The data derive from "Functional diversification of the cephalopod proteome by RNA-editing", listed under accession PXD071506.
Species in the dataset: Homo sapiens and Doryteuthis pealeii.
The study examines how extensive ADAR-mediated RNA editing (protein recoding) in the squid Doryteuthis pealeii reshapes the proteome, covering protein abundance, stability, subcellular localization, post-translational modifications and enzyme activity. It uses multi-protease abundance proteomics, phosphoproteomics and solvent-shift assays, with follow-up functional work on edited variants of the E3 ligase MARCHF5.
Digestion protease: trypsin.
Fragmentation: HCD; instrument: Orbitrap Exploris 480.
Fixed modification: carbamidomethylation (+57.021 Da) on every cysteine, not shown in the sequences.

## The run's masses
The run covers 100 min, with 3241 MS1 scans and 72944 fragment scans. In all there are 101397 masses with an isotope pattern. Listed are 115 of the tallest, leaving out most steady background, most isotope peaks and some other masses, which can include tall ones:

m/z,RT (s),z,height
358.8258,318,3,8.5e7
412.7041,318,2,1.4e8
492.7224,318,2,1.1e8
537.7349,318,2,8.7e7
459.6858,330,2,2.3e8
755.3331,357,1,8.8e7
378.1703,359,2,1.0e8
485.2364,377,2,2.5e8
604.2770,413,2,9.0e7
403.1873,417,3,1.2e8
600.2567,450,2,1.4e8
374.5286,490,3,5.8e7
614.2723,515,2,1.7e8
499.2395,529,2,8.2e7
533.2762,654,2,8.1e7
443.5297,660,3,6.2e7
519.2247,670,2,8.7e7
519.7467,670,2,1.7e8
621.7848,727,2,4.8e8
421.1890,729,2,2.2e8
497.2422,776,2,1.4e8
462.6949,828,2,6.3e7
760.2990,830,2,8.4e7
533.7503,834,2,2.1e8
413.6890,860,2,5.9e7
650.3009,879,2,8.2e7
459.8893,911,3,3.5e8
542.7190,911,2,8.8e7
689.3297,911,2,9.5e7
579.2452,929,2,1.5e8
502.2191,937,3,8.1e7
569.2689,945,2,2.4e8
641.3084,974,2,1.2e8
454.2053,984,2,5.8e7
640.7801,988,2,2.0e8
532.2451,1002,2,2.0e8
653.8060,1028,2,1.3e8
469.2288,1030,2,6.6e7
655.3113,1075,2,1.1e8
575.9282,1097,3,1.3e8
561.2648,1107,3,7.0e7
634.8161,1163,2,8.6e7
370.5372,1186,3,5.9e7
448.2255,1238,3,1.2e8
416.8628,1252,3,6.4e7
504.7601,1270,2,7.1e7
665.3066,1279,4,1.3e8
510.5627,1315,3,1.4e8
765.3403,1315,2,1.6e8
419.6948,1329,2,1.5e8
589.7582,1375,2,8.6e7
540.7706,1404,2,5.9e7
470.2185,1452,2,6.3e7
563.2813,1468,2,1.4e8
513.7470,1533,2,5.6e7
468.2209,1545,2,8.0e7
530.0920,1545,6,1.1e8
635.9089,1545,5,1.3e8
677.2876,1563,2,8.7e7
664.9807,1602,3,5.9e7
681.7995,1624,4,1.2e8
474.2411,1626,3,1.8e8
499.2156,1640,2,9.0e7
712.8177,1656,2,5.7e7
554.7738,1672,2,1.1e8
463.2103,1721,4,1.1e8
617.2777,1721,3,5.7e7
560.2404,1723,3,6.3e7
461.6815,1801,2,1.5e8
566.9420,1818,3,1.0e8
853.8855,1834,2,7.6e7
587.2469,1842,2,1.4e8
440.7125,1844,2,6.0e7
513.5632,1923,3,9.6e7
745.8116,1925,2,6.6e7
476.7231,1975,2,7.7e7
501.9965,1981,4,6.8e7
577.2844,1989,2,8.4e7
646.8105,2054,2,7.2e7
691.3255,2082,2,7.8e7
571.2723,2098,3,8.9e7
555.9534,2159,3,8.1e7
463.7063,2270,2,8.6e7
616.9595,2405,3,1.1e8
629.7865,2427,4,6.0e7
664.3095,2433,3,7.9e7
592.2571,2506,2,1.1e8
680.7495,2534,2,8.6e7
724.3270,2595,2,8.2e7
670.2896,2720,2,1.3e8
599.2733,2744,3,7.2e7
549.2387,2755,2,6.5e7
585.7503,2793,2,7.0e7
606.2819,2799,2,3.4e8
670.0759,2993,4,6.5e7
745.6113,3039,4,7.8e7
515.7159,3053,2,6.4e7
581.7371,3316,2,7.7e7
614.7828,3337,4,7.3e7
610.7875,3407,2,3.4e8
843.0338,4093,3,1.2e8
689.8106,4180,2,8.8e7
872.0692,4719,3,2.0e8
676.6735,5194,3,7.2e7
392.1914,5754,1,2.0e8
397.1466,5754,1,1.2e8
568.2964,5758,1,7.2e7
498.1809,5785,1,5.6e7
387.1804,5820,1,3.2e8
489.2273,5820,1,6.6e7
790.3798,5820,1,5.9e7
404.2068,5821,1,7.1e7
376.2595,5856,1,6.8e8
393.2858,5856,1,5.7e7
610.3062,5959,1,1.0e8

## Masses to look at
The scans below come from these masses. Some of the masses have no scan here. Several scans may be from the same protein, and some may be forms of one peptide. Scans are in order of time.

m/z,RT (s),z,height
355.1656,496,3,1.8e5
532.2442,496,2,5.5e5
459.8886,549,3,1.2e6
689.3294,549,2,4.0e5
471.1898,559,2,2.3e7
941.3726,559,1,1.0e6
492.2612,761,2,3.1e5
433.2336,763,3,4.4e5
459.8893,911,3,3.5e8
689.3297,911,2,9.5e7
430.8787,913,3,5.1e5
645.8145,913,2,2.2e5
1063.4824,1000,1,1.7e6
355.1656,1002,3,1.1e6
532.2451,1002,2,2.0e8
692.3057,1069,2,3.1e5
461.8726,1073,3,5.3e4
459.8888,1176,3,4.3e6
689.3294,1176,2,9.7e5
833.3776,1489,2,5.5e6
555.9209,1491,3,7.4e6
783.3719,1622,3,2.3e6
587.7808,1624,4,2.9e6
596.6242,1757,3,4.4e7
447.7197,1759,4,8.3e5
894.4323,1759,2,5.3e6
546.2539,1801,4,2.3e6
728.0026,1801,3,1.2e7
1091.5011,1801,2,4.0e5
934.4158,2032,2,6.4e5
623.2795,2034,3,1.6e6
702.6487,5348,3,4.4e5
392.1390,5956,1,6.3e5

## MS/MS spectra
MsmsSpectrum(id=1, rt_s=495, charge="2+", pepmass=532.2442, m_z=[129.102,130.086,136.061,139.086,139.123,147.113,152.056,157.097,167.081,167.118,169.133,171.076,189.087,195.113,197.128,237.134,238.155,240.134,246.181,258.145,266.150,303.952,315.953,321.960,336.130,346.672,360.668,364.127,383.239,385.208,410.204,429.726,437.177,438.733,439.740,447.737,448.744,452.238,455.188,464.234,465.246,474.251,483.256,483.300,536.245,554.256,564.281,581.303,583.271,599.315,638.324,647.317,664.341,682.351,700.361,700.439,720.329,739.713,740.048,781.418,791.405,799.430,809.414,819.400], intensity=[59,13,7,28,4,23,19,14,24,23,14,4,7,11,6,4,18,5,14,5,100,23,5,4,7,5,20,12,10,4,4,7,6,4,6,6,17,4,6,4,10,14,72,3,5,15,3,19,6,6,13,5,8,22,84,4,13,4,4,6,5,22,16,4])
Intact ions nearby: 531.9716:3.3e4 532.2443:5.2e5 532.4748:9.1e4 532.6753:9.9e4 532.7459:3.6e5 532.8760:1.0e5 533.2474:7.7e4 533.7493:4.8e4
Best hit: S(ph)PVTSEHVK
Estimated confidence: 99%
Protein: Neurofilament protein (NF220, Q25388, Doryteuthis pealeii)
Ions assigned: 129.102 y1-H2O, 130.086 y1-NH3, 147.113 y1, 167.081 b2-H3PO4, 169.133 int(PV-CO), 171.076 int(TS-H2O), 189.087 int(TS), 197.128 int(PV), 237.134 int(HV), 246.181 y2, 266.150 b3-H3PO4, 336.130 a3, 360.668 b7-H3PO4++, 364.127 b3, 383.239 y3, 385.208 int(PVTS), 410.204 b8-H3PO4++, 439.740 y8-H2O++, 448.744 y8++, 455.188 int(TSEH), 483.256 precursor-H3PO4++, 581.303 y5-H2O, 583.271 b6-H3PO4, 599.315 y5, 682.351 y6-H2O, 700.361 y6, 720.329 b7-H3PO4, 781.418 y7-H2O, 799.430 y7, 819.400 b8-H3PO4

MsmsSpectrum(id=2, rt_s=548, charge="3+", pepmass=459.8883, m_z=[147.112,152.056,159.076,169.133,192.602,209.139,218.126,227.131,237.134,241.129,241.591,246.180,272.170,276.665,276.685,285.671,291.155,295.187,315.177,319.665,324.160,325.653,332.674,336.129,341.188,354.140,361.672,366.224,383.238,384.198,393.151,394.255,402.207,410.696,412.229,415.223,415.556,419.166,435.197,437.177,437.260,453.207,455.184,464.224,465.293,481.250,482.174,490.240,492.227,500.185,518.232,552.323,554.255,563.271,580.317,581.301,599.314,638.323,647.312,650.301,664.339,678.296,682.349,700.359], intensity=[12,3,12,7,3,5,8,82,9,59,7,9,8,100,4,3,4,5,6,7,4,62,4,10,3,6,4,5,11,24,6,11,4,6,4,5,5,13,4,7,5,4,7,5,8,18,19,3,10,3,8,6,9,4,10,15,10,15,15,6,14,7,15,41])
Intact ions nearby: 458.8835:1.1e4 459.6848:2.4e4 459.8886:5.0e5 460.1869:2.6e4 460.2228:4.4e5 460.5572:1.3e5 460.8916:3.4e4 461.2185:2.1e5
Relative to scan 1, this peptide measures about 314.17 Da heavier. Recurring here: that scan's y1, y2, y3, y5 and y6. Moved by the same mass: scan 1's b3 to 678.296 (b6 here).
Best hit: SARS(ph)PVTSEHVK
Estimated confidence: 99%
Protein: Neurofilament protein (NF220, Q25388, Doryteuthis pealeii)
Ions assigned: 147.112 y1, 159.076 b2, 192.602 b4-H3PO4++, 241.129 b5-H3PO4++, 241.591 b4++, 246.180 y2, 291.155 y5-H2O++, 315.177 b3, 336.129 int(SEH-H2O), 341.188 b7-H3PO4++, 354.140 int(SEH), 383.238 y3, 384.198 b4-H3PO4, 453.207 int(SEHV), 455.184 int(TSEH), 481.250 b5-H3PO4, 482.174 b4, 580.317 b6-H3PO4, 581.301 y5-H2O, 599.314 y5, 650.301 a6, 678.296 b6, 682.349 y6-H2O, 700.359 y6

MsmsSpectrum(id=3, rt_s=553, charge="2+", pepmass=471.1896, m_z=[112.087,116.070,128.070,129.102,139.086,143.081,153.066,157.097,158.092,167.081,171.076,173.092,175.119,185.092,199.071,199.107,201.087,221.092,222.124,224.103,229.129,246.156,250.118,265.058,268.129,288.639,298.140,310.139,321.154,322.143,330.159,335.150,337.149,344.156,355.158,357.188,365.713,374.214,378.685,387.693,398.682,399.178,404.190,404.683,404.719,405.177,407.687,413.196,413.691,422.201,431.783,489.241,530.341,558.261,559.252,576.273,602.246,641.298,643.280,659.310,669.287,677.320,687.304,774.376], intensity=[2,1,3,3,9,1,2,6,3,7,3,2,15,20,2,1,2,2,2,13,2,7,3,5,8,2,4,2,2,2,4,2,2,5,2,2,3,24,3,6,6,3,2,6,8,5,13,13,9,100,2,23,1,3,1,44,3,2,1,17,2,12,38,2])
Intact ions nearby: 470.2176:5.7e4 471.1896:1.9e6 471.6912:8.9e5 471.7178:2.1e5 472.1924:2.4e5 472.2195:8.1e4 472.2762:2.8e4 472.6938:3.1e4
Best hit: S(ph)PTSDQAR
Estimated confidence: 99%
Protein: Neurofilament protein (NF220, Q25388, Doryteuthis pealeii)
Ions assigned: 112.087 immonium R-NH3, 158.092 y1-NH3, 167.081 b2-H3PO4, 175.119 y1, 199.107 int(PT), 229.129 y2-NH3, 246.156 y2, 265.058 b2, 268.129 b3-H3PO4, 288.639 y5++, 330.159 y6-H2O++, 355.158 b4-H3PO4, 357.188 y3-NH3, 374.214 y3, 378.685 y7-H2O++, 387.693 y7++, 422.201 precursor-H3PO4++, 489.241 y4, 558.261 y5-H2O, 559.252 y5-NH3, 576.273 y5, 659.310 y6-H2O, 669.287 b7-H3PO4, 677.320 y6, 774.376 y7

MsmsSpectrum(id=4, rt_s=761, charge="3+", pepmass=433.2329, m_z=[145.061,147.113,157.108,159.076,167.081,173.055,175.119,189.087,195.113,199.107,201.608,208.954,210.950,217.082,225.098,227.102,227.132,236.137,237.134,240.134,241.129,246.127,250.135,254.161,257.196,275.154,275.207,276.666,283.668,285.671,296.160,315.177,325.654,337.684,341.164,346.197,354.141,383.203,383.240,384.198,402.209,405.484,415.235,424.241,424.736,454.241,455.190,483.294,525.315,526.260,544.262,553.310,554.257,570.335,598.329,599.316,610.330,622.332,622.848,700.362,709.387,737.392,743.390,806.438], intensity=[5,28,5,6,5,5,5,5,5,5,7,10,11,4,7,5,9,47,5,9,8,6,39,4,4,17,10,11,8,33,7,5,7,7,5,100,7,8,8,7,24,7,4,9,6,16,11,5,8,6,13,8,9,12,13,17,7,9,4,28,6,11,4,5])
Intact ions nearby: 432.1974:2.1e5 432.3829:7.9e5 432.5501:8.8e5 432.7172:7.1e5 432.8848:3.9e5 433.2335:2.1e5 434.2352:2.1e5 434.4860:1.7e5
Relative to scan 2, this peptide measures about 79.97 Da lighter. Shared peaks include that scan's b2, b3, y1, y3, y5 and y6. Moved by the same mass, divided by the ion's charge: scan 2's b4 to 402.209, b4++ to 201.608, b6 to 598.329.
Best hit: SARSPVTSEHVK
Estimated confidence: 99%
Protein: Neurofilament protein (NF220, Q25388, Doryteuthis pealeii)
Ions assigned: 147.113 y1, 159.076 b2, 201.608 b4++, 241.129 b5-H2O++, 250.135 b5++, 315.177 b3, 354.141 int(SEH), 383.240 y3, 384.198 b4-H2O, 402.209 b4, 455.190 int(TSEH), 570.335 a6, 598.329 b6, 599.316 y5, 700.362 y6

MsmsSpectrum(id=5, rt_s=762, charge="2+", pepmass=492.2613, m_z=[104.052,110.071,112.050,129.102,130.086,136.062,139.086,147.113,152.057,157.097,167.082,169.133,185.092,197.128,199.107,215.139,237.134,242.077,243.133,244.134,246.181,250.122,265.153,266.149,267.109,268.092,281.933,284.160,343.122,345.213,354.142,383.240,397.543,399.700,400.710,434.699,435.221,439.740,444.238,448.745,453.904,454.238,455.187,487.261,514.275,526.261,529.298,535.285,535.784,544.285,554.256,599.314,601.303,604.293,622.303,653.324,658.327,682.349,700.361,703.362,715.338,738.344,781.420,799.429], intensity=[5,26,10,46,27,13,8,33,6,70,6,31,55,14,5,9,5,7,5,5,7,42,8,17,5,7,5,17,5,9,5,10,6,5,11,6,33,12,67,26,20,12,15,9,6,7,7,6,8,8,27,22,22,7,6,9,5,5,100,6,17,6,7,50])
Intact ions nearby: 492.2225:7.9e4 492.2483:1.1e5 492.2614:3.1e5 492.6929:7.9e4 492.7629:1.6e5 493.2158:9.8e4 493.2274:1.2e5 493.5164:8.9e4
Compared with scan 1, the neutral mass is about 79.97 Da lighter. Recurring here: scan 1's y1, y2, y3, y5, y6, y7 and y8++. Shifted by that mass: scan 1's b3 to 284.160.
Best hit: SPVTSEHVK
Estimated confidence: 99%
Protein: Neurofilament protein (NF220, Q25388, Doryteuthis pealeii)
Ions assigned: 110.071 immonium H, 129.102 y1-H2O, 130.086 y1-NH3, 147.113 y1, 157.097 a2, 167.082 b2-H2O, 169.133 int(PV-CO), 185.092 b2, 197.128 int(PV), 237.134 int(HV), 246.181 y2, 266.149 b3-H2O, 267.109 int(EH), 284.160 b3, 354.142 int(SEH), 383.240 y3, 439.740 y8-H2O++, 448.745 y8++, 455.187 int(TSEH), 599.314 y5, 682.349 y6-H2O, 700.361 y6, 738.344 b7, 781.420 y7-H2O, 799.429 y7

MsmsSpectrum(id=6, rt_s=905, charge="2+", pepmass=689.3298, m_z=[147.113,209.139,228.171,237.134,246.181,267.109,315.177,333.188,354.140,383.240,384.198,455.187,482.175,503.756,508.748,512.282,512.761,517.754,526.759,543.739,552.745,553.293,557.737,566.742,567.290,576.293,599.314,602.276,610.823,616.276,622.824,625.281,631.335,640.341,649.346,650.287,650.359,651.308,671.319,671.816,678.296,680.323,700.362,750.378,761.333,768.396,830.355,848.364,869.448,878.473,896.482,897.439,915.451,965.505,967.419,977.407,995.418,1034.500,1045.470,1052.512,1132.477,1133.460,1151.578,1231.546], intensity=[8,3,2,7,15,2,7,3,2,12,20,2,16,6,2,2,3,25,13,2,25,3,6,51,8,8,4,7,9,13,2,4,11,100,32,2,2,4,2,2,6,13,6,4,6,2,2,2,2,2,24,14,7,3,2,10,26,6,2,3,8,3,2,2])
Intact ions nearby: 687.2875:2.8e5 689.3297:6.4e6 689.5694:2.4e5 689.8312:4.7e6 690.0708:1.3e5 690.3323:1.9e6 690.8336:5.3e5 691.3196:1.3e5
The same neutral mass as scan 2, at another charge, but 6 min later. The peaks in common include scan 2's b3, b4, b6, y1, y2, y3, y5 and y6.
Best hit: SARS(ph)PVTSEHVK
Estimated confidence: 99%
Protein: Neurofilament protein (NF220, Q25388, Doryteuthis pealeii)
Ions assigned: 147.113 y1, 209.139 int(HV-CO), 228.171 y2-H2O, 237.134 int(HV), 246.181 y2, 267.109 int(EH), 315.177 b3, 354.140 int(SEH), 383.240 y3, 384.198 b4-H3PO4, 455.187 int(TSEH), 482.175 b4, 512.282 y4, 517.754 b10-H3PO4++, 557.737 b10-H2O++, 566.742 b10++, 567.290 b11-H3PO4++, 599.314 y5, 616.276 b11++, 640.341 precursor-H3PO4++, 651.308 int(PVTSEH), 678.296 b6, 680.323 precursor-H2O++, 700.362 y6, 761.333 b7-H2O, 768.396 b8-H3PO4, 848.364 b8-H2O, 878.473 y8-H2O, 896.482 y8, 897.439 b9-H3PO4, 965.505 y9-H3PO4, 967.419 a9, 977.407 b9-H2O, 995.418 b9, 1034.500 b10-H3PO4, 1045.470 y9-H2O, 1132.477 b10, 1231.546 b11

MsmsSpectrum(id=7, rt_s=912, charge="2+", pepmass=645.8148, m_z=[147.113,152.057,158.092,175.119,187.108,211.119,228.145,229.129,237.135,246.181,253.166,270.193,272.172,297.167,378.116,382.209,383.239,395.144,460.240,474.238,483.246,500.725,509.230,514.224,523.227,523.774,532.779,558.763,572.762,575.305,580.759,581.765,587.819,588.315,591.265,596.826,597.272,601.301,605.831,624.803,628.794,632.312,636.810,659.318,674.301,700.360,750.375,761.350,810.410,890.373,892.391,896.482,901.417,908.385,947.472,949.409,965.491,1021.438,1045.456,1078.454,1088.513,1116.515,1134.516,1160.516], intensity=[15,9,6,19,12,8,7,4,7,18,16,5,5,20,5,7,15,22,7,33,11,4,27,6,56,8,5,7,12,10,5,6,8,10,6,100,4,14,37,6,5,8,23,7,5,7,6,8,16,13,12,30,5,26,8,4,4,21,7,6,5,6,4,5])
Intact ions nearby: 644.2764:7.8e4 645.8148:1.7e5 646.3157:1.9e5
Compared with scan 2, this peptide measures about 87.03 Da lighter. The peaks in common include that scan's y1, y2, y3 and y6. Shifted by that mass: scan 2's b3 to 228.145 (b2 here), b4 to 395.144 (b3 here), b6 to 591.265 (b5 here).
Best hit: ARS(ph)PVTSEHVK
Estimated confidence: 99%
Protein: Neurofilament protein (NF220, Q25388, Doryteuthis pealeii)
Ions assigned: 147.113 y1, 211.119 b2-NH3, 228.145 b2, 237.135 int(HV), 246.181 y2, 297.167 b3-H3PO4, 378.116 b3-NH3, 383.239 y3, 395.144 b3, 474.238 b9-H3PO4++, 514.224 b9-H2O++, 523.227 b9++, 523.774 b10-H3PO4++, 572.762 b10++, 591.265 b5, 596.826 precursor-H3PO4++, 636.810 precursor-H2O++, 674.301 b6-H2O, 700.360 y6, 810.410 b8-H3PO4, 890.373 b8-H2O, 896.482 y8, 908.385 b8, 947.472 b9-H3PO4

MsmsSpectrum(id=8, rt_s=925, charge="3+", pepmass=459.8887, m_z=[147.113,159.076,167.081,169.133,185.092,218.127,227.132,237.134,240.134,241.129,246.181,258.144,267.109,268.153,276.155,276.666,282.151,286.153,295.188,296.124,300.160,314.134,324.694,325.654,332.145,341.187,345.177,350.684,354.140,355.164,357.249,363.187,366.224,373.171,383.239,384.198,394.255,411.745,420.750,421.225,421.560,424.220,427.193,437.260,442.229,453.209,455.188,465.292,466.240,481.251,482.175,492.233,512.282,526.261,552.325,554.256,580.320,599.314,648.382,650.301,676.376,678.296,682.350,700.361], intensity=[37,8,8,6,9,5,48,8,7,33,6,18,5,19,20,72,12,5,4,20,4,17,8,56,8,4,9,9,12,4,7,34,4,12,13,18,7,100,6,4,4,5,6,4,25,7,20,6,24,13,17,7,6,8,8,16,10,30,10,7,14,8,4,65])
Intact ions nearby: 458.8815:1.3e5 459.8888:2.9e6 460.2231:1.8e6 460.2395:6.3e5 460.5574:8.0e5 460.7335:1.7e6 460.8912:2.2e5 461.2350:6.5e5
The same neutral mass as scan 6, in a different charge state and at about the same time. Recurring here: scan 6's b4, b6, y1, y2, y3, y4, y5 and y6.
Best hit: SARS(ph)PVTSEHVK
Estimated confidence: 95%
Not ruled out: S(ph)ARSPVTSEHVK 5%
Positional isomers that this scan does not fully resolve.
Protein: Neurofilament protein (NF220, Q25388, Doryteuthis pealeii)
Ions assigned for the leading candidate: 147.113 y1, 159.076 b2, 241.129 b5-H3PO4++, 246.181 y2, 300.160 y5++, 341.187 b7-H3PO4++, 350.684 y6++, 354.140 int(SEH), 355.164 y9+++, 383.239 y3, 384.198 b4-H3PO4, 453.209 int(SEHV), 455.188 int(TSEH), 481.251 b5-H3PO4, 482.175 b4, 512.282 y4, 580.320 b6-H3PO4, 599.314 y5, 650.301 a6, 678.296 b6, 682.350 y6-H2O, 700.361 y6

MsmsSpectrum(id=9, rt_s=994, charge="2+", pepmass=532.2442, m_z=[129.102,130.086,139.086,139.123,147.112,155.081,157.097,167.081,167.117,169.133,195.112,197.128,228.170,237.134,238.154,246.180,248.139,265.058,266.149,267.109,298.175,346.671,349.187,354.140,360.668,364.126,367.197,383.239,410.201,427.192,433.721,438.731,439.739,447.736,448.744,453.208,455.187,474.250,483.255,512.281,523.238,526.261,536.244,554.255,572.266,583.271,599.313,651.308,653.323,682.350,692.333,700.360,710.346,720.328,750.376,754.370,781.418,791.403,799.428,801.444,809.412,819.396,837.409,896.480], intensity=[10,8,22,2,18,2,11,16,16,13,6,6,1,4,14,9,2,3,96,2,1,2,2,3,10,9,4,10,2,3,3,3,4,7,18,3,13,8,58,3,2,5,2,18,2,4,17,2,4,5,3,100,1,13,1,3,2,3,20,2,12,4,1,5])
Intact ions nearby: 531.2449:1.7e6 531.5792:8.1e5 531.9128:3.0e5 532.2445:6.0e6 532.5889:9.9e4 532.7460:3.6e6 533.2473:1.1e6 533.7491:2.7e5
The same precursor as scan 1, but 8 min later. Recurring here: scan 1's b3, y1, y2, y3, y5, y6, y7 and y8++.
Best hit: S(ph)PVTSEHVK
Estimated confidence: 99%
Protein: Neurofilament protein (NF220, Q25388, Doryteuthis pealeii)
Ions assigned: 129.102 y1-H2O, 130.086 y1-NH3, 147.112 y1, 167.081 b2-H3PO4, 169.133 int(PV-CO), 197.128 int(PV), 228.170 y2-H2O, 237.134 int(HV), 246.180 y2, 265.058 b2, 266.149 b3-H3PO4, 267.109 int(EH), 298.175 int(PVT), 354.140 int(SEH), 360.668 b7-H3PO4++, 364.126 b3, 367.197 b4-H3PO4, 383.239 y3, 410.201 b8-H3PO4++, 439.739 y8-H2O++, 448.744 y8++, 453.208 int(SEHV), 455.187 int(TSEH), 483.255 precursor-H3PO4++, 512.281 y4, 523.238 precursor-H2O++, 583.271 b6-H3PO4, 599.313 y5, 651.308 int(PVTSEH), 682.350 y6-H2O, 700.360 y6, 720.328 b7-H3PO4, 781.418 y7-H2O, 799.428 y7, 819.396 b8-H3PO4, 896.480 y8

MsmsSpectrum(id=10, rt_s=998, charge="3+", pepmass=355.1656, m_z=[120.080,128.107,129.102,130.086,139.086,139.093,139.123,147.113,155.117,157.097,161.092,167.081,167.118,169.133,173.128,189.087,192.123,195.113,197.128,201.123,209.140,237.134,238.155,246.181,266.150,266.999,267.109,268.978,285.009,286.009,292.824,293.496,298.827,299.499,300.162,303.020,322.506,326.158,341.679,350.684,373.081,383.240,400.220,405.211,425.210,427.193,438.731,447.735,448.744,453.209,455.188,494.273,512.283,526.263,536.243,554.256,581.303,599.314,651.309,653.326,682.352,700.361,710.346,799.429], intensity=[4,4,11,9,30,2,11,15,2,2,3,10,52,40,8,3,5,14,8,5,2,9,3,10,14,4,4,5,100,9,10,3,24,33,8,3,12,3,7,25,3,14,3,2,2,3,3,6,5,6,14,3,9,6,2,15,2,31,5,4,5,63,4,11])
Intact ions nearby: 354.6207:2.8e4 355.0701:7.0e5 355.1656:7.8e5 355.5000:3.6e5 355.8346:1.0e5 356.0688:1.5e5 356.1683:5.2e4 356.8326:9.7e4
The same neutral mass as scan 1, at another charge, but 8 min later. Recurring here: scan 1's y1, y2, y3, y5, y6, y7 and y8++.
Best hit: S(ph)PVTSEHVK
Estimated confidence: 99%
Protein: Neurofilament protein (NF220, Q25388, Doryteuthis pealeii)
Ions assigned: 129.102 y1-H2O, 130.086 y1-NH3, 147.113 y1, 167.081 b2-H3PO4, 192.123 y3++, 246.181 y2, 266.150 b3-H3PO4, 299.499 y8+++, 300.162 y5++, 322.506 precursor-H3PO4+++, 341.679 y6-H2O++, 350.684 y6++, 383.240 y3, 400.220 y7++, 448.744 y8++, 453.209 int(SEHV), 455.188 int(TSEH), 494.273 y4-H2O, 512.283 y4, 581.303 y5-H2O, 599.314 y5, 651.309 int(PVTSEH), 682.352 y6-H2O, 700.361 y6, 799.429 y7

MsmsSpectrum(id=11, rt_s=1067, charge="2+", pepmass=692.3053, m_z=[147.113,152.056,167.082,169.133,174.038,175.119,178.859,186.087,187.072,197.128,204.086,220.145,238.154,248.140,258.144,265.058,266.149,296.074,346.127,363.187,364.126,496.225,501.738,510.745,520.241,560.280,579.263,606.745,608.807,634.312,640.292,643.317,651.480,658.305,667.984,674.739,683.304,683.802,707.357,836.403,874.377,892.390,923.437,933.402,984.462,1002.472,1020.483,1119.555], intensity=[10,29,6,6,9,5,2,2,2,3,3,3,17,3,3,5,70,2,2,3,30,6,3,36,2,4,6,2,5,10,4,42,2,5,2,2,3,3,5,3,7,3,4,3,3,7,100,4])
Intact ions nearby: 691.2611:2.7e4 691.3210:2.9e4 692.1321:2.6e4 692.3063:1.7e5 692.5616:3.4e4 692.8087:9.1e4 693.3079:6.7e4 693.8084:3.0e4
Best hit: S(ph)PVPSEKSESEK
Estimated confidence: 99%
Protein: Neurofilament protein (NF220, Q25388, Doryteuthis pealeii)
Ions assigned: 147.113 y1, 167.082 b2-H3PO4, 169.133 int(PV-CO), 197.128 int(PV), 258.144 y2-H2O, 265.058 b2, 266.149 b3-H3PO4, 346.127 int(ESE), 363.187 y3, 364.126 b3, 501.738 y9-H2O++, 510.745 y9++, 560.280 y10++, 579.263 y5, 608.807 y11++, 643.317 precursor-H3PO4++, 658.305 int(PSEKSE), 683.304 precursor-H2O++, 683.802 precursor-H2O++ M+1, 707.357 y6, 836.403 y7, 874.377 b8-H2O, 892.390 b8, 923.437 y8, 1002.472 y9-H2O, 1020.483 y9, 1119.555 y10

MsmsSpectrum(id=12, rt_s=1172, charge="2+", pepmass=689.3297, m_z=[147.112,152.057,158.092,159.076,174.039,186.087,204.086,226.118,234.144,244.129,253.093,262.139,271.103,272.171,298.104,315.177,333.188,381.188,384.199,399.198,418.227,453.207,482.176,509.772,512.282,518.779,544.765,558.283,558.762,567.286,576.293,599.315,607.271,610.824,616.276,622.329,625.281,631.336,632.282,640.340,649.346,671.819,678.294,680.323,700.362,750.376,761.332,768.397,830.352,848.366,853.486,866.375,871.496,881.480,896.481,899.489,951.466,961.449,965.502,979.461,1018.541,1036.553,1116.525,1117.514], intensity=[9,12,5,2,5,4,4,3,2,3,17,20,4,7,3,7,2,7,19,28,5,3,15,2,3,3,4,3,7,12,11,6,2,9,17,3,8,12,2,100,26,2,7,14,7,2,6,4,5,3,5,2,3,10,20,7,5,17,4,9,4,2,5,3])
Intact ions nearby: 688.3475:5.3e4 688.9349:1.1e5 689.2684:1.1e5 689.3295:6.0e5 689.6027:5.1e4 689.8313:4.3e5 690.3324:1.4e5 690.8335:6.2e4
The same precursor as scan 6, but 4 min later. Recurring here: scan 6's b4, b6, b11++, y1, y4, y5, y6 and y8.
Best hit: SARS(ph)PVTSEHVK
Estimated confidence: 99%
Protein: Neurofilament protein (NF220, Q25388, Doryteuthis pealeii)
Ions assigned: 147.112 y1, 159.076 b2, 315.177 b3, 384.199 b4-H3PO4, 453.207 int(SEHV), 482.176 b4, 512.282 y4, 567.286 b11-H3PO4++, 599.315 y5, 607.271 b11-H2O++, 616.276 b11++, 640.340 precursor-H3PO4++, 678.294 b6, 680.323 precursor-H2O++, 700.362 y6, 761.332 b7-H2O, 768.397 b8-H3PO4, 848.366 b8-H2O, 866.375 b8, 896.481 y8, 965.502 y9-H3PO4

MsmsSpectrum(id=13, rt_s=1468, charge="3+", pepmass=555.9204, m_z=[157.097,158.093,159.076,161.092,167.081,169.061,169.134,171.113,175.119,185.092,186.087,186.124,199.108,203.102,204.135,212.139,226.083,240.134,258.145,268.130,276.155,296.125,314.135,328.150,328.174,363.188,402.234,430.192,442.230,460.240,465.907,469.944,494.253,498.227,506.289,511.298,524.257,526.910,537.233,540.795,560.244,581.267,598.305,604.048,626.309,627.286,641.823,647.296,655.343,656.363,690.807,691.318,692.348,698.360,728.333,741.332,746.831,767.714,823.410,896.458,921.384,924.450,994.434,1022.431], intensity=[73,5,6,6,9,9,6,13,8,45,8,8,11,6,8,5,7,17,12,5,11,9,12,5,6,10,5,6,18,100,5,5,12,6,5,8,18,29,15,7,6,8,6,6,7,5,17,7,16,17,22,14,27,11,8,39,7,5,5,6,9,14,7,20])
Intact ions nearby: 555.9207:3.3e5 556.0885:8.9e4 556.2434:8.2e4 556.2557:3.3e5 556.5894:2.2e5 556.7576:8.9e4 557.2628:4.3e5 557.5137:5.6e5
Best hit: SPTSDQARS(ph)PVPSEK
Estimated confidence: 99%
Protein: Neurofilament protein (NF220, Q25388, Doryteuthis pealeii)
Ions assigned: 157.097 a2, 167.081 b2-H2O, 171.113 int(PT-CO), 185.092 b2, 199.108 int(PT), 258.145 a3, 268.130 b3-H2O, 276.155 y2, 296.125 int(PSE-H2O), 314.135 int(PSE), 363.188 y3, 442.230 y4-H2O, 460.240 y4, 526.910 y14+++, 540.795 y10-H3PO4++, 581.267 y10-NH3++, 598.305 y11-H3PO4++, 641.823 y12-H3PO4++, 647.296 y11++, 656.363 y6, 690.807 y12++, 692.348 y13-H3PO4++, 741.332 y13++

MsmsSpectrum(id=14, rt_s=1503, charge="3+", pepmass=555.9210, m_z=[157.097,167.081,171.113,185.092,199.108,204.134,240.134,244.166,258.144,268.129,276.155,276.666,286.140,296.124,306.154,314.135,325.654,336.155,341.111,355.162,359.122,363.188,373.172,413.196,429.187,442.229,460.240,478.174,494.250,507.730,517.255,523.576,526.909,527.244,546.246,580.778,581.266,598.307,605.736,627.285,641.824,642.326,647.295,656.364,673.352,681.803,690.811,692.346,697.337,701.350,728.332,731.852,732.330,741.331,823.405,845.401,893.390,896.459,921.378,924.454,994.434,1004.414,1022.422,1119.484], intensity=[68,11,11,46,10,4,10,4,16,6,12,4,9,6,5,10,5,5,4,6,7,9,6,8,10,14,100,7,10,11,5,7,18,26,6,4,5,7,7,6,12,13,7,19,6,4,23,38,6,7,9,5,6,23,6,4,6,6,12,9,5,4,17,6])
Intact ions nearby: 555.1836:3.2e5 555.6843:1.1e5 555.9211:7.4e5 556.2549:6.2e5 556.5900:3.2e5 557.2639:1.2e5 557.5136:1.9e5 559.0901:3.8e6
The same precursor as scan 13. Shared peaks include that scan's y2, y3, y4, y6, y11++, y12++, y13++ and y14+++.
Best hit: SPTSDQARS(ph)PVPSEK
Estimated confidence: 99%
Protein: Neurofilament protein (NF220, Q25388, Doryteuthis pealeii)
Ions assigned: 157.097 a2, 167.081 b2-H2O, 171.113 int(PT-CO), 185.092 b2, 199.108 int(PT), 258.144 a3, 268.129 b3-H2O, 276.155 y2, 286.140 b3, 296.124 int(PSE-H2O), 314.135 int(PSE), 355.162 b4-H2O, 363.188 y3, 373.172 b4, 413.196 b8-H2O++, 442.229 y4-H2O, 460.240 y4, 526.909 y14+++, 527.244 y14+++ M+1, 580.778 y10-H2O++, 581.266 y10-NH3++, 598.307 y11-H3PO4++, 641.824 y12-H3PO4++, 642.326 y12-H3PO4++ M+1, 647.295 y11++, 656.364 y6, 681.803 y12-H2O++, 690.811 y12++, 692.346 y13-H3PO4++, 732.330 y13-H2O++, 741.331 y13++

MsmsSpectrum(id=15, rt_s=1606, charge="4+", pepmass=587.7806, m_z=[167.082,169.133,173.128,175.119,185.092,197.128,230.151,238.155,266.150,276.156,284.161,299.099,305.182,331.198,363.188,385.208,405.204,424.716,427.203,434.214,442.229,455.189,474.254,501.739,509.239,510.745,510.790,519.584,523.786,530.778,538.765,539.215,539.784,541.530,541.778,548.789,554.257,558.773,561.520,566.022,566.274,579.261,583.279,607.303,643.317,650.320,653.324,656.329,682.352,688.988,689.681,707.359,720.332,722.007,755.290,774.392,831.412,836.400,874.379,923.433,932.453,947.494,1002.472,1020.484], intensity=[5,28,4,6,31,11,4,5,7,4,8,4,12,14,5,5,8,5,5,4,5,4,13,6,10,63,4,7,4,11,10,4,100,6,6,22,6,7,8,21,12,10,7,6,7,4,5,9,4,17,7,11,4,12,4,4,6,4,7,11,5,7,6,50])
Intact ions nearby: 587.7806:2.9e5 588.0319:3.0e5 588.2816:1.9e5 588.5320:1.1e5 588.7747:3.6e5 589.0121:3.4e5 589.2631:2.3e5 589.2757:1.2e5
Relative to scan 11, this peptide measures about 964.50 Da heavier. The peaks in common include scan 11's y3, y5, y6, y7, y8, y9 and y9++.
Best hit: SPVTSEHVKS(ph)PVPSEKSESEK
Estimated confidence: 80%
Not ruled out: SPVTS(ph)EHVKSPVPSEKSESEK 15%
Positional isomers that this scan does not fully resolve.
Protein: Neurofilament protein (NF220, Q25388, Doryteuthis pealeii)
Ions assigned for the leading candidate: 167.082 b2-H2O, 169.133 int(PV-CO), 185.092 b2, 197.128 int(PV), 266.150 b3-H2O, 276.156 y2, 284.161 b3, 363.188 y3, 385.208 b4, 442.229 int(PSEK), 455.189 int(TSEH), 474.254 b9-H2O++, 501.739 y9-H2O++, 510.745 y9++, 566.022 y20++++, 566.274 y20++++ M+1, 579.261 y5, 583.279 y15+++, 643.317 y12-H3PO4++, 688.988 y18+++, 707.359 y6, 720.332 b7-H2O, 722.007 y19+++, 836.400 y7, 923.433 y8, 947.494 b9-H2O, 1002.472 y9-H2O, 1020.484 y9

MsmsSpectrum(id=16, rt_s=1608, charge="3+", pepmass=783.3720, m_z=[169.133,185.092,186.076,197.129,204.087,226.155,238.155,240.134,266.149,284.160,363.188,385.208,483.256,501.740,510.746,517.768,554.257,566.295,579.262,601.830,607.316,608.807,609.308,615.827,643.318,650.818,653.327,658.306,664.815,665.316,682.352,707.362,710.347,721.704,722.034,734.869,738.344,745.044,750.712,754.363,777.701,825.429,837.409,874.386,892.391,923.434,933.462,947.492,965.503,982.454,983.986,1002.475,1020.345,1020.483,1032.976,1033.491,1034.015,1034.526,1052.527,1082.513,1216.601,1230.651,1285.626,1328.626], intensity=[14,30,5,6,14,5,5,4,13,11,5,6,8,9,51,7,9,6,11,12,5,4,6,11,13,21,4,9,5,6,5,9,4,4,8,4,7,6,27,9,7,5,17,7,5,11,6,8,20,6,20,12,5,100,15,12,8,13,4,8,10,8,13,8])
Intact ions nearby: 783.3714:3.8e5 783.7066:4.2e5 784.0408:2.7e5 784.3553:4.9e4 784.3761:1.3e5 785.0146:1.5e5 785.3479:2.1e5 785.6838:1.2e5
Against scan 11, the neutral mass is about 964.50 Da heavier. Shared peaks include scan 11's y3, y5, y6, y8, y9, y9++ and y11++. Shifted by that mass: that scan's b3 to 1328.626 (b12 here).
Best hit: SPVTSEHVKS(ph)PVPSEKSESEK
Estimated confidence: 99%
Protein: Neurofilament protein (NF220, Q25388, Doryteuthis pealeii)
Ions assigned: 169.133 int(PV-CO), 185.092 b2, 197.129 int(PV), 266.149 b3-H2O, 284.160 b3, 363.188 y3, 385.208 b4, 483.256 b9++, 501.740 y9-H2O++, 510.746 y9++, 517.768 b10-H3PO4++, 566.295 b11-H3PO4++, 579.262 y5, 608.807 y11++, 609.308 y11++ M+1, 615.827 b12-H3PO4++, 643.318 y12-H3PO4++, 658.306 int(PSEKSE), 664.815 b12++, 665.316 b12++ M+1, 707.362 y6, 710.347 a7, 738.344 b7, 750.712 precursor-H3PO4+++, 754.363 y20+++, 777.701 precursor-NH3+++, 825.429 y15-H3PO4++, 837.409 b8, 923.434 y8, 933.462 y17-H3PO4++, 947.492 b9-H2O, 965.503 b9, 982.454 y17++, 983.986 y18-H3PO4++, 1002.475 y9-H2O, 1020.483 y9, 1032.976 y18++, 1034.526 b10-H3PO4, 1082.513 y19++, 1216.601 y11, 1230.651 b12-H3PO4, 1285.626 y12-H3PO4, 1328.626 b12

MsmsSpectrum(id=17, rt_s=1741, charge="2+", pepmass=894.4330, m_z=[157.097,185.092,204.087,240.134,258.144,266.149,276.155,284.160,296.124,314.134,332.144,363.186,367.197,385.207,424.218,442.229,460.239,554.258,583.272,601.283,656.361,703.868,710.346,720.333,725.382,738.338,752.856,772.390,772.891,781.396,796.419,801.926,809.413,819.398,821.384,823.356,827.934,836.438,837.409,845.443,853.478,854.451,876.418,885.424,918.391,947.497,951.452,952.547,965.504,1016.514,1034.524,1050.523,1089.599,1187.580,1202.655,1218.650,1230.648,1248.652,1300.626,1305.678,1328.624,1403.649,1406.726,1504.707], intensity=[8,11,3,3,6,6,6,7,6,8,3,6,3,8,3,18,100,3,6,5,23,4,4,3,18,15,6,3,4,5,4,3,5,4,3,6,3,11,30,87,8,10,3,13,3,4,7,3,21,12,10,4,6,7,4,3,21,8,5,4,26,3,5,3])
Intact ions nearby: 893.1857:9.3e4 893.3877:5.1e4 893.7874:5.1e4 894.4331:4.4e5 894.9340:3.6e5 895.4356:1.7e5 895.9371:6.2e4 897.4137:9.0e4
Against scan 16, this peptide measures about 560.24 Da lighter. Recurring here: that scan's b2, b3, b4, b7, b8, b9, b12 and y3. Moved by the same mass, divided by the ion's charge: scan 16's y9 to 460.239 (y4 here), y11 to 656.361 (y6 here), y18++ to 752.856 (y13++ here).
Best hit: SPVTSEHVKS(ph)PVPSEK
Estimated confidence: 99%
Protein: Neurofilament protein (NF220, Q25388, Doryteuthis pealeii)
Ions assigned: 157.097 a2, 185.092 b2, 258.144 y2-H2O, 266.149 b3-H2O, 276.155 y2, 284.160 b3, 296.124 int(PSE-H2O), 314.134 int(PSE), 363.186 y3, 367.197 b4-H2O, 385.207 b4, 442.229 y4-H2O, 460.239 y4, 583.272 b6-H2O, 601.283 b6, 656.361 y6, 703.868 y13-H3PO4++, 710.346 a7, 720.333 b7-H2O, 725.382 y7-H3PO4, 738.338 b7, 752.856 y13++, 772.390 b15-H3PO4++, 772.891 b15-H3PO4++ M+1, 801.926 y15-H3PO4++, 809.413 a8, 819.398 b8-H2O, 821.384 b15++, 823.356 y7, 837.409 b8, 845.443 precursor-H3PO4++, 853.478 y8-H3PO4, 885.424 precursor-H2O++, 947.497 b9-H2O, 951.452 y8, 952.547 y9-H3PO4, 965.504 b9, 1034.524 b10-H3PO4, 1050.523 y9, 1089.599 y10-H3PO4, 1187.580 y10, 1218.650 y11-H3PO4, 1230.648 b12-H3PO4, 1300.626 a12, 1305.678 y12-H3PO4, 1328.624 b12, 1403.649 y12, 1406.726 y13-H3PO4, 1504.707 y13

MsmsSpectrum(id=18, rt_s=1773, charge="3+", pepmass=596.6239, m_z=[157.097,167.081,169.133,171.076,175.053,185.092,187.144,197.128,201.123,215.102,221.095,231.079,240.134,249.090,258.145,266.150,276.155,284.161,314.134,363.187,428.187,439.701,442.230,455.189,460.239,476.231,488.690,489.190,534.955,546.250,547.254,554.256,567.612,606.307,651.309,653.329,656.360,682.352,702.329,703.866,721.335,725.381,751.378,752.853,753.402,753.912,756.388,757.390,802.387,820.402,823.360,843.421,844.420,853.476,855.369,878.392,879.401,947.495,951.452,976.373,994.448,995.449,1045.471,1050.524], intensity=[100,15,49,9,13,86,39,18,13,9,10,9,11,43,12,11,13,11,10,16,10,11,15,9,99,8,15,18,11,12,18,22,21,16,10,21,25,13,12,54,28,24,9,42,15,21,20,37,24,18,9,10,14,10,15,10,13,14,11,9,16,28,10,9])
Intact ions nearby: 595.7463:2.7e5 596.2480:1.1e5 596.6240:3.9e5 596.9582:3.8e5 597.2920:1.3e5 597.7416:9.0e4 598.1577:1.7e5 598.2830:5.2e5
The same neutral mass as scan 17, in a different charge state. Shared peaks include that scan's y2, y3, y4, y6, y7, y8, y9 and y13++.
Best hit: SPVTSEHVKS(ph)PVPSEK
Estimated confidence: 99%
Protein: Neurofilament protein (NF220, Q25388, Doryteuthis pealeii)
Ions assigned: 157.097 a2, 167.081 b2-H2O, 169.133 int(PV-CO), 185.092 b2, 197.128 int(PV), 201.123 int(VT), 258.145 y2-H2O, 266.150 b3-H2O, 276.155 y2, 284.161 b3, 314.134 int(PSE), 363.187 y3, 442.230 y4-H2O, 455.189 int(TSEH), 460.239 y4, 476.231 y8++, 567.612 y15+++, 651.309 int(PVTSEH), 656.360 y6, 702.329 y12++, 703.866 y13-H3PO4++, 725.381 y7-H3PO4, 752.853 y13++, 753.402 y14-H3PO4++, 802.387 y14++, 823.360 y7, 853.476 y8-H3PO4, 947.495 b9-H2O, 951.452 y8, 1050.524 y9

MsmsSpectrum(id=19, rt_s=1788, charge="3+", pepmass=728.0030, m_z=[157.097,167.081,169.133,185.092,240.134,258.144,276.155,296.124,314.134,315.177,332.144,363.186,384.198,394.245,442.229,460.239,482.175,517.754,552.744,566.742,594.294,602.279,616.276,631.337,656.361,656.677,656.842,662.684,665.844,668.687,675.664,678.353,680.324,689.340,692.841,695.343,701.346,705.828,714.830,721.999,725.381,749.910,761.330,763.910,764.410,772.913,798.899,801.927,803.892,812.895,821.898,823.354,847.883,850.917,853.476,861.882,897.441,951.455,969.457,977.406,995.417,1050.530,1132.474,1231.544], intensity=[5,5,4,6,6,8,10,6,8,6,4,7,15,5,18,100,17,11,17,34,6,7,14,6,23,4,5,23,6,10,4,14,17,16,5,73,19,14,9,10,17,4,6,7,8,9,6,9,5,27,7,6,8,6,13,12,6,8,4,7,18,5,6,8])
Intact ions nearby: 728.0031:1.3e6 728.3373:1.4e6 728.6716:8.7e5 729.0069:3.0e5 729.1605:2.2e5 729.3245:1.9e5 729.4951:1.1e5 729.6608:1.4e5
Relative to scan 17, this peptide measures about 394.14 Da heavier. The peaks in common include that scan's y2, y3, y4, y6, y7, y8 and y9. Moved by the same mass: scan 17's b6 to 995.417 (b9 here), b7 to 1132.474 (b10 here), b8 to 1231.544 (b11 here).
Best hit: SARS(ph)PVTSEHVKS(ph)PVPSEK
Estimated confidence: 99%
Protein: Neurofilament protein (NF220, Q25388, Doryteuthis pealeii)
Ions assigned: 157.097 int(PS-CO), 167.081 int(PS-H2O), 185.092 int(PS), 258.144 y2-H2O, 276.155 y2, 296.124 int(PSE-H2O), 314.134 int(PSE), 315.177 b3, 363.186 y3, 384.198 b4-H3PO4, 442.229 y4-H2O, 460.239 y4, 482.175 b4, 517.754 b10-H3PO4++, 566.742 b10++, 594.294 y10++, 616.276 b11++, 631.337 b12-H3PO4++, 656.361 y6, 680.324 b12++, 695.343 precursor-H3PO4+++, 714.830 b13-H3PO4++, 721.999 precursor-H2O+++, 725.381 y7-H3PO4, 761.330 b7-H2O, 801.927 y15-H3PO4++, 812.895 b15-H3PO4++, 823.354 y7, 850.917 y15++, 853.476 y8-H3PO4, 861.882 b15++, 897.441 b9-H3PO4, 951.455 y8, 969.457 b18-H3PO4++, 977.406 b9-H2O, 995.417 b9, 1050.530 y9, 1132.474 b10, 1231.544 b11

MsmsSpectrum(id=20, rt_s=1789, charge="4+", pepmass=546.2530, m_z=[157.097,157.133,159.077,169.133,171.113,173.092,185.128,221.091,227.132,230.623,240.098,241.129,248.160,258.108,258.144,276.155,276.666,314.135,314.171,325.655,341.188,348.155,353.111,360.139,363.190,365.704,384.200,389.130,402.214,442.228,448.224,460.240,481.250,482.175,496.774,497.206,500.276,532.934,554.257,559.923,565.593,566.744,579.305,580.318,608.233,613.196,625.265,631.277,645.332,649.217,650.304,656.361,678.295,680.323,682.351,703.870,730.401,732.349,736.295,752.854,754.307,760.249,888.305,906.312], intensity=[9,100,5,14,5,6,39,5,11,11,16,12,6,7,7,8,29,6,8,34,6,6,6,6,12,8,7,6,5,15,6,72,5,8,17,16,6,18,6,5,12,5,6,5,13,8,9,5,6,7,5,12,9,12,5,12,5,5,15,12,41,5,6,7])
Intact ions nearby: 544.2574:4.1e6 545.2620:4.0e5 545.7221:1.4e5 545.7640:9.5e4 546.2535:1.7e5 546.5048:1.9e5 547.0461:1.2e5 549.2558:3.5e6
The same neutral mass as scan 19, at another charge and at about the same time. Recurring here: scan 19's b4, b10++, b12++, y2, y3, y4 and y6.
Best hit: SARS(ph)PVTSEHVKS(ph)PVPSEK
Estimated confidence: 90%
Not ruled out: S(ph)ARSPVTSEHVKS(ph)PVPSEK 10%
Positional isomers that this scan does not fully resolve.
Protein: Neurofilament protein (NF220, Q25388, Doryteuthis pealeii)
Ions assigned for the leading candidate: 159.077 b2, 173.092 y3-H2O++, 230.623 y4++, 241.129 b5-H3PO4++, 258.144 y2-H2O, 276.155 y2, 314.135 int(PSE), 341.188 b7-H3PO4++, 363.190 y3, 384.200 b4-H3PO4, 442.228 y4-H2O, 460.240 y4, 481.250 b5-H3PO4, 482.175 b4, 566.744 b10++, 580.318 b6-H3PO4, 650.304 y11-NH3++, 656.361 y6, 678.295 b6, 680.323 b12++, 703.870 y13-H3PO4++, 752.854 y13++

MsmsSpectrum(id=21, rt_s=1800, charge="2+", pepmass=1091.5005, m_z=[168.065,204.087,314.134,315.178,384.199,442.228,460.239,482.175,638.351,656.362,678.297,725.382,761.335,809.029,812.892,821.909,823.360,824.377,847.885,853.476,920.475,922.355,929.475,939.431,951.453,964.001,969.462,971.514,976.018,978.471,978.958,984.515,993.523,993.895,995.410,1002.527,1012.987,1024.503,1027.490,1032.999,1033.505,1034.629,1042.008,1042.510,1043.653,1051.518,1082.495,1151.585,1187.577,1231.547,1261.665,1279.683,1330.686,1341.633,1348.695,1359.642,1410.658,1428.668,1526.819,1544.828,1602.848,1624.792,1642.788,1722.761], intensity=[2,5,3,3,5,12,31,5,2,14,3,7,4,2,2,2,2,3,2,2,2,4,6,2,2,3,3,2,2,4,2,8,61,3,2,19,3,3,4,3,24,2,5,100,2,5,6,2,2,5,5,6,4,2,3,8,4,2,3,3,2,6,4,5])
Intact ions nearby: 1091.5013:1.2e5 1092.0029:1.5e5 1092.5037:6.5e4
Same neutral mass as scan 19, at another charge and at about the same time. Recurring here: that scan's b3, b4, b9, b11, y4, y6, y7 and y8.
Best hit: SARS(ph)PVTSEHVKS(ph)PVPSEK
Estimated confidence: 98%
Protein: Neurofilament protein (NF220, Q25388, Doryteuthis pealeii)
Ions assigned: 314.134 int(PSE), 315.178 b3, 384.199 b4-H3PO4, 442.228 y4-H2O, 460.239 y4, 482.175 b4, 638.351 y6-H2O, 656.362 y6, 678.297 b6, 725.382 y7-H3PO4, 761.335 b7-H2O, 812.892 b15-H3PO4++, 823.360 y7, 853.476 y8-H3PO4, 951.453 y8, 969.462 b18-H3PO4++, 995.410 b9, 1033.505 y9-NH3, 1042.510 precursor-H3PO4++, 1082.495 precursor-H2O++, 1187.577 y10, 1231.547 b11, 1261.665 b12-H3PO4, 1341.633 b12-H2O, 1359.642 b12, 1428.668 b13-H3PO4, 1602.848 y15-H3PO4, 1624.792 b15-H3PO4, 1722.761 b15

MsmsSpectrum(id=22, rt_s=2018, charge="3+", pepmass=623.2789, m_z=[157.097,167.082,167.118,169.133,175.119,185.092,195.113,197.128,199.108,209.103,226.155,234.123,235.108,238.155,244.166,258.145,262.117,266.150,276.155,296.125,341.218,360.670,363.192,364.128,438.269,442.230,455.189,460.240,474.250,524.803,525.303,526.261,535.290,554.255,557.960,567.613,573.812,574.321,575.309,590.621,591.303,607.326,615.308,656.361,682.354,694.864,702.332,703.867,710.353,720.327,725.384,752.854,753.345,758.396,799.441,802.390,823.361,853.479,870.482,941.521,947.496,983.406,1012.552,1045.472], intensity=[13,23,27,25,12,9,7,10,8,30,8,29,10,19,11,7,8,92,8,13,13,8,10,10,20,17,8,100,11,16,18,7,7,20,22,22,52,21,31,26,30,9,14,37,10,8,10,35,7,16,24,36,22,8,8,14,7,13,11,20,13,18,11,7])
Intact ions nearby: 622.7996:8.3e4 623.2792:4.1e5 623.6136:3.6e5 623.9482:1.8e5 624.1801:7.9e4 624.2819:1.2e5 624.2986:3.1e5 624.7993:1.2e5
Against scan 17, the neutral mass is about 79.96 Da heavier. Shared peaks include that scan's y2, y4, y6, y7 and y13++. Shifted by that mass: that scan's b3 to 364.128, b9 to 1045.472.
Best hit: S(ph)PVTSEHVKS(ph)PVPSEK
Estimated confidence: 99%
Protein: Neurofilament protein (NF220, Q25388, Doryteuthis pealeii)
Ions assigned: 157.097 int(PS-CO), 167.082 b2-H3PO4, 169.133 int(PV-CO), 185.092 int(PS), 197.128 int(PV), 258.145 y2-H2O, 266.150 b3-H3PO4, 276.155 y2, 360.670 b7-H3PO4++, 364.128 b3, 442.230 y4-H2O, 455.189 int(TSEH), 460.240 y4, 474.250 b9-H3PO4++, 567.613 y15+++, 590.621 precursor-H3PO4+++, 656.361 y6, 702.332 y12++, 703.867 y13-H3PO4++, 720.327 b7-H3PO4, 725.384 y7-H3PO4, 752.854 y13++, 802.390 y14++, 823.361 y7, 853.479 y8-H3PO4, 947.496 b9-H3PO4, 1045.472 b9

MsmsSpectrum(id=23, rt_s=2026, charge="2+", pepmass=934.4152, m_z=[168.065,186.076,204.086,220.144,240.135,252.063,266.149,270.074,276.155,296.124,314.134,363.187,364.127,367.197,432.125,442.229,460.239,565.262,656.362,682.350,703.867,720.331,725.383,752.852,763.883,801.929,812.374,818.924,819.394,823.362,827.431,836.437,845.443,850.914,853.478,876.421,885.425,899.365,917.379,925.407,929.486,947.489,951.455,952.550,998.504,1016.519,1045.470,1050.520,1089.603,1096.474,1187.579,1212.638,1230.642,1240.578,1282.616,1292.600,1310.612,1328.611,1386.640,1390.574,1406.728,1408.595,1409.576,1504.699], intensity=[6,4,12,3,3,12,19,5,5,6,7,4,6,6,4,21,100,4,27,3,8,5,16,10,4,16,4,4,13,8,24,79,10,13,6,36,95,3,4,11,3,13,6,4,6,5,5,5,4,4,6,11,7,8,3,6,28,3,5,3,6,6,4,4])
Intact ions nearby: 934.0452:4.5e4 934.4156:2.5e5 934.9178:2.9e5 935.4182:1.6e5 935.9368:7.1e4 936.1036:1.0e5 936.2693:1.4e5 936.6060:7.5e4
Same neutral mass as scan 22, in a different charge state and at about the same time. The peaks in common include scan 22's b3, b9, y2, y4, y6, y7 and y13++.
Best hit: S(ph)PVTSEHVKS(ph)PVPSEK
Estimated confidence: 99%
Protein: Neurofilament protein (NF220, Q25388, Doryteuthis pealeii)
Ions assigned: 266.149 b3-H3PO4, 276.155 y2, 296.124 int(PSE-H2O), 314.134 int(PSE), 363.187 y3, 364.127 b3, 367.197 b4-H3PO4, 442.229 y4-H2O, 460.239 y4, 656.362 y6, 703.867 y13-H3PO4++, 720.331 b7-H3PO4, 725.383 y7-H3PO4, 752.852 y13++, 801.929 y15-H3PO4++, 812.374 b15-H3PO4++, 819.394 b8-H3PO4, 823.362 y7, 850.914 y15++, 853.478 y8-H3PO4, 885.425 precursor-H3PO4++, 899.365 b8-H2O, 917.379 b8, 925.407 precursor-H2O++, 947.489 b9-H3PO4, 951.455 y8, 952.550 y9-H3PO4, 1045.470 b9, 1050.520 y9, 1089.603 y10-H3PO4, 1187.579 y10, 1310.612 b12-H3PO4, 1386.640 y12-NH3, 1390.574 b12-H2O, 1406.728 y13-H3PO4, 1408.595 b12, 1504.699 y13

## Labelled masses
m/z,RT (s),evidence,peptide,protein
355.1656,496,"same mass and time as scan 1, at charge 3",S(ph)PVTSEHVK,NF220
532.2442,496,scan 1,S(ph)PVTSEHVK,NF220
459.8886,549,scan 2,SARS(ph)PVTSEHVK,NF220
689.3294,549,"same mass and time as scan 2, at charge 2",SARS(ph)PVTSEHVK,NF220
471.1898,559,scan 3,S(ph)PTSDQAR,NF220
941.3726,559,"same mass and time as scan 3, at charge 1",S(ph)PTSDQAR,NF220
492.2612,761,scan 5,SPVTSEHVK,NF220
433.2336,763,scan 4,SARSPVTSEHVK,NF220
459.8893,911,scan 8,SARS(ph)PVTSEHVK (site uncertain),NF220
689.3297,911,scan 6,SARS(ph)PVTSEHVK,NF220
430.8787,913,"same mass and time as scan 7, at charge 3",ARS(ph)PVTSEHVK,NF220
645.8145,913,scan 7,ARS(ph)PVTSEHVK,NF220
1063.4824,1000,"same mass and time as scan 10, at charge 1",S(ph)PVTSEHVK,NF220
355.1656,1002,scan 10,S(ph)PVTSEHVK,NF220
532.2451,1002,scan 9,S(ph)PVTSEHVK,NF220
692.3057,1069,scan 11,S(ph)PVPSEKSESEK,NF220
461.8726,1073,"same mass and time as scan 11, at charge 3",S(ph)PVPSEKSESEK,NF220
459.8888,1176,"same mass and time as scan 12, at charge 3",SARS(ph)PVTSEHVK,NF220
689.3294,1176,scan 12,SARS(ph)PVTSEHVK,NF220
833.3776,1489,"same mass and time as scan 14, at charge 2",SPTSDQARS(ph)PVPSEK,NF220
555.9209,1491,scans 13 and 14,SPTSDQARS(ph)PVPSEK,NF220
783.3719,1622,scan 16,SPVTSEHVKS(ph)PVPSEKSESEK,NF220
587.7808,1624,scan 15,SPVTSEHVKS(ph)PVPSEKSESEK (site uncertain),NF220
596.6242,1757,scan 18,SPVTSEHVKS(ph)PVPSEK,NF220
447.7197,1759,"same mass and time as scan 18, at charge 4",SPVTSEHVKS(ph)PVPSEK,NF220
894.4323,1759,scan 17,SPVTSEHVKS(ph)PVPSEK,NF220
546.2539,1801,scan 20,SARS(ph)PVTSEHVKS(ph)PVPSEK (site uncertain),NF220
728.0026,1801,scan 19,SARS(ph)PVTSEHVKS(ph)PVPSEK,NF220
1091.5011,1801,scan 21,SARS(ph)PVTSEHVKS(ph)PVPSEK,NF220
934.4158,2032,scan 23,S(ph)PVTSEHVKS(ph)PVPSEK,NF220
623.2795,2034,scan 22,S(ph)PVTSEHVKS(ph)PVPSEK,NF220
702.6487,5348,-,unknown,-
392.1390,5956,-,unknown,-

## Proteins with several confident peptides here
- Scans 1, 2, 3, 4, 5, 6, 7, 8, 9, 10, 11, 12, 13, 14, 15, 16, 17, 18, 19, 20, 21, 22 and 23: 9 peptides of Neurofilament protein (NF220, Q25388, Doryteuthis pealeii). These scans cover residues 1021-1035 and 1041-1064 of its 1200 residues.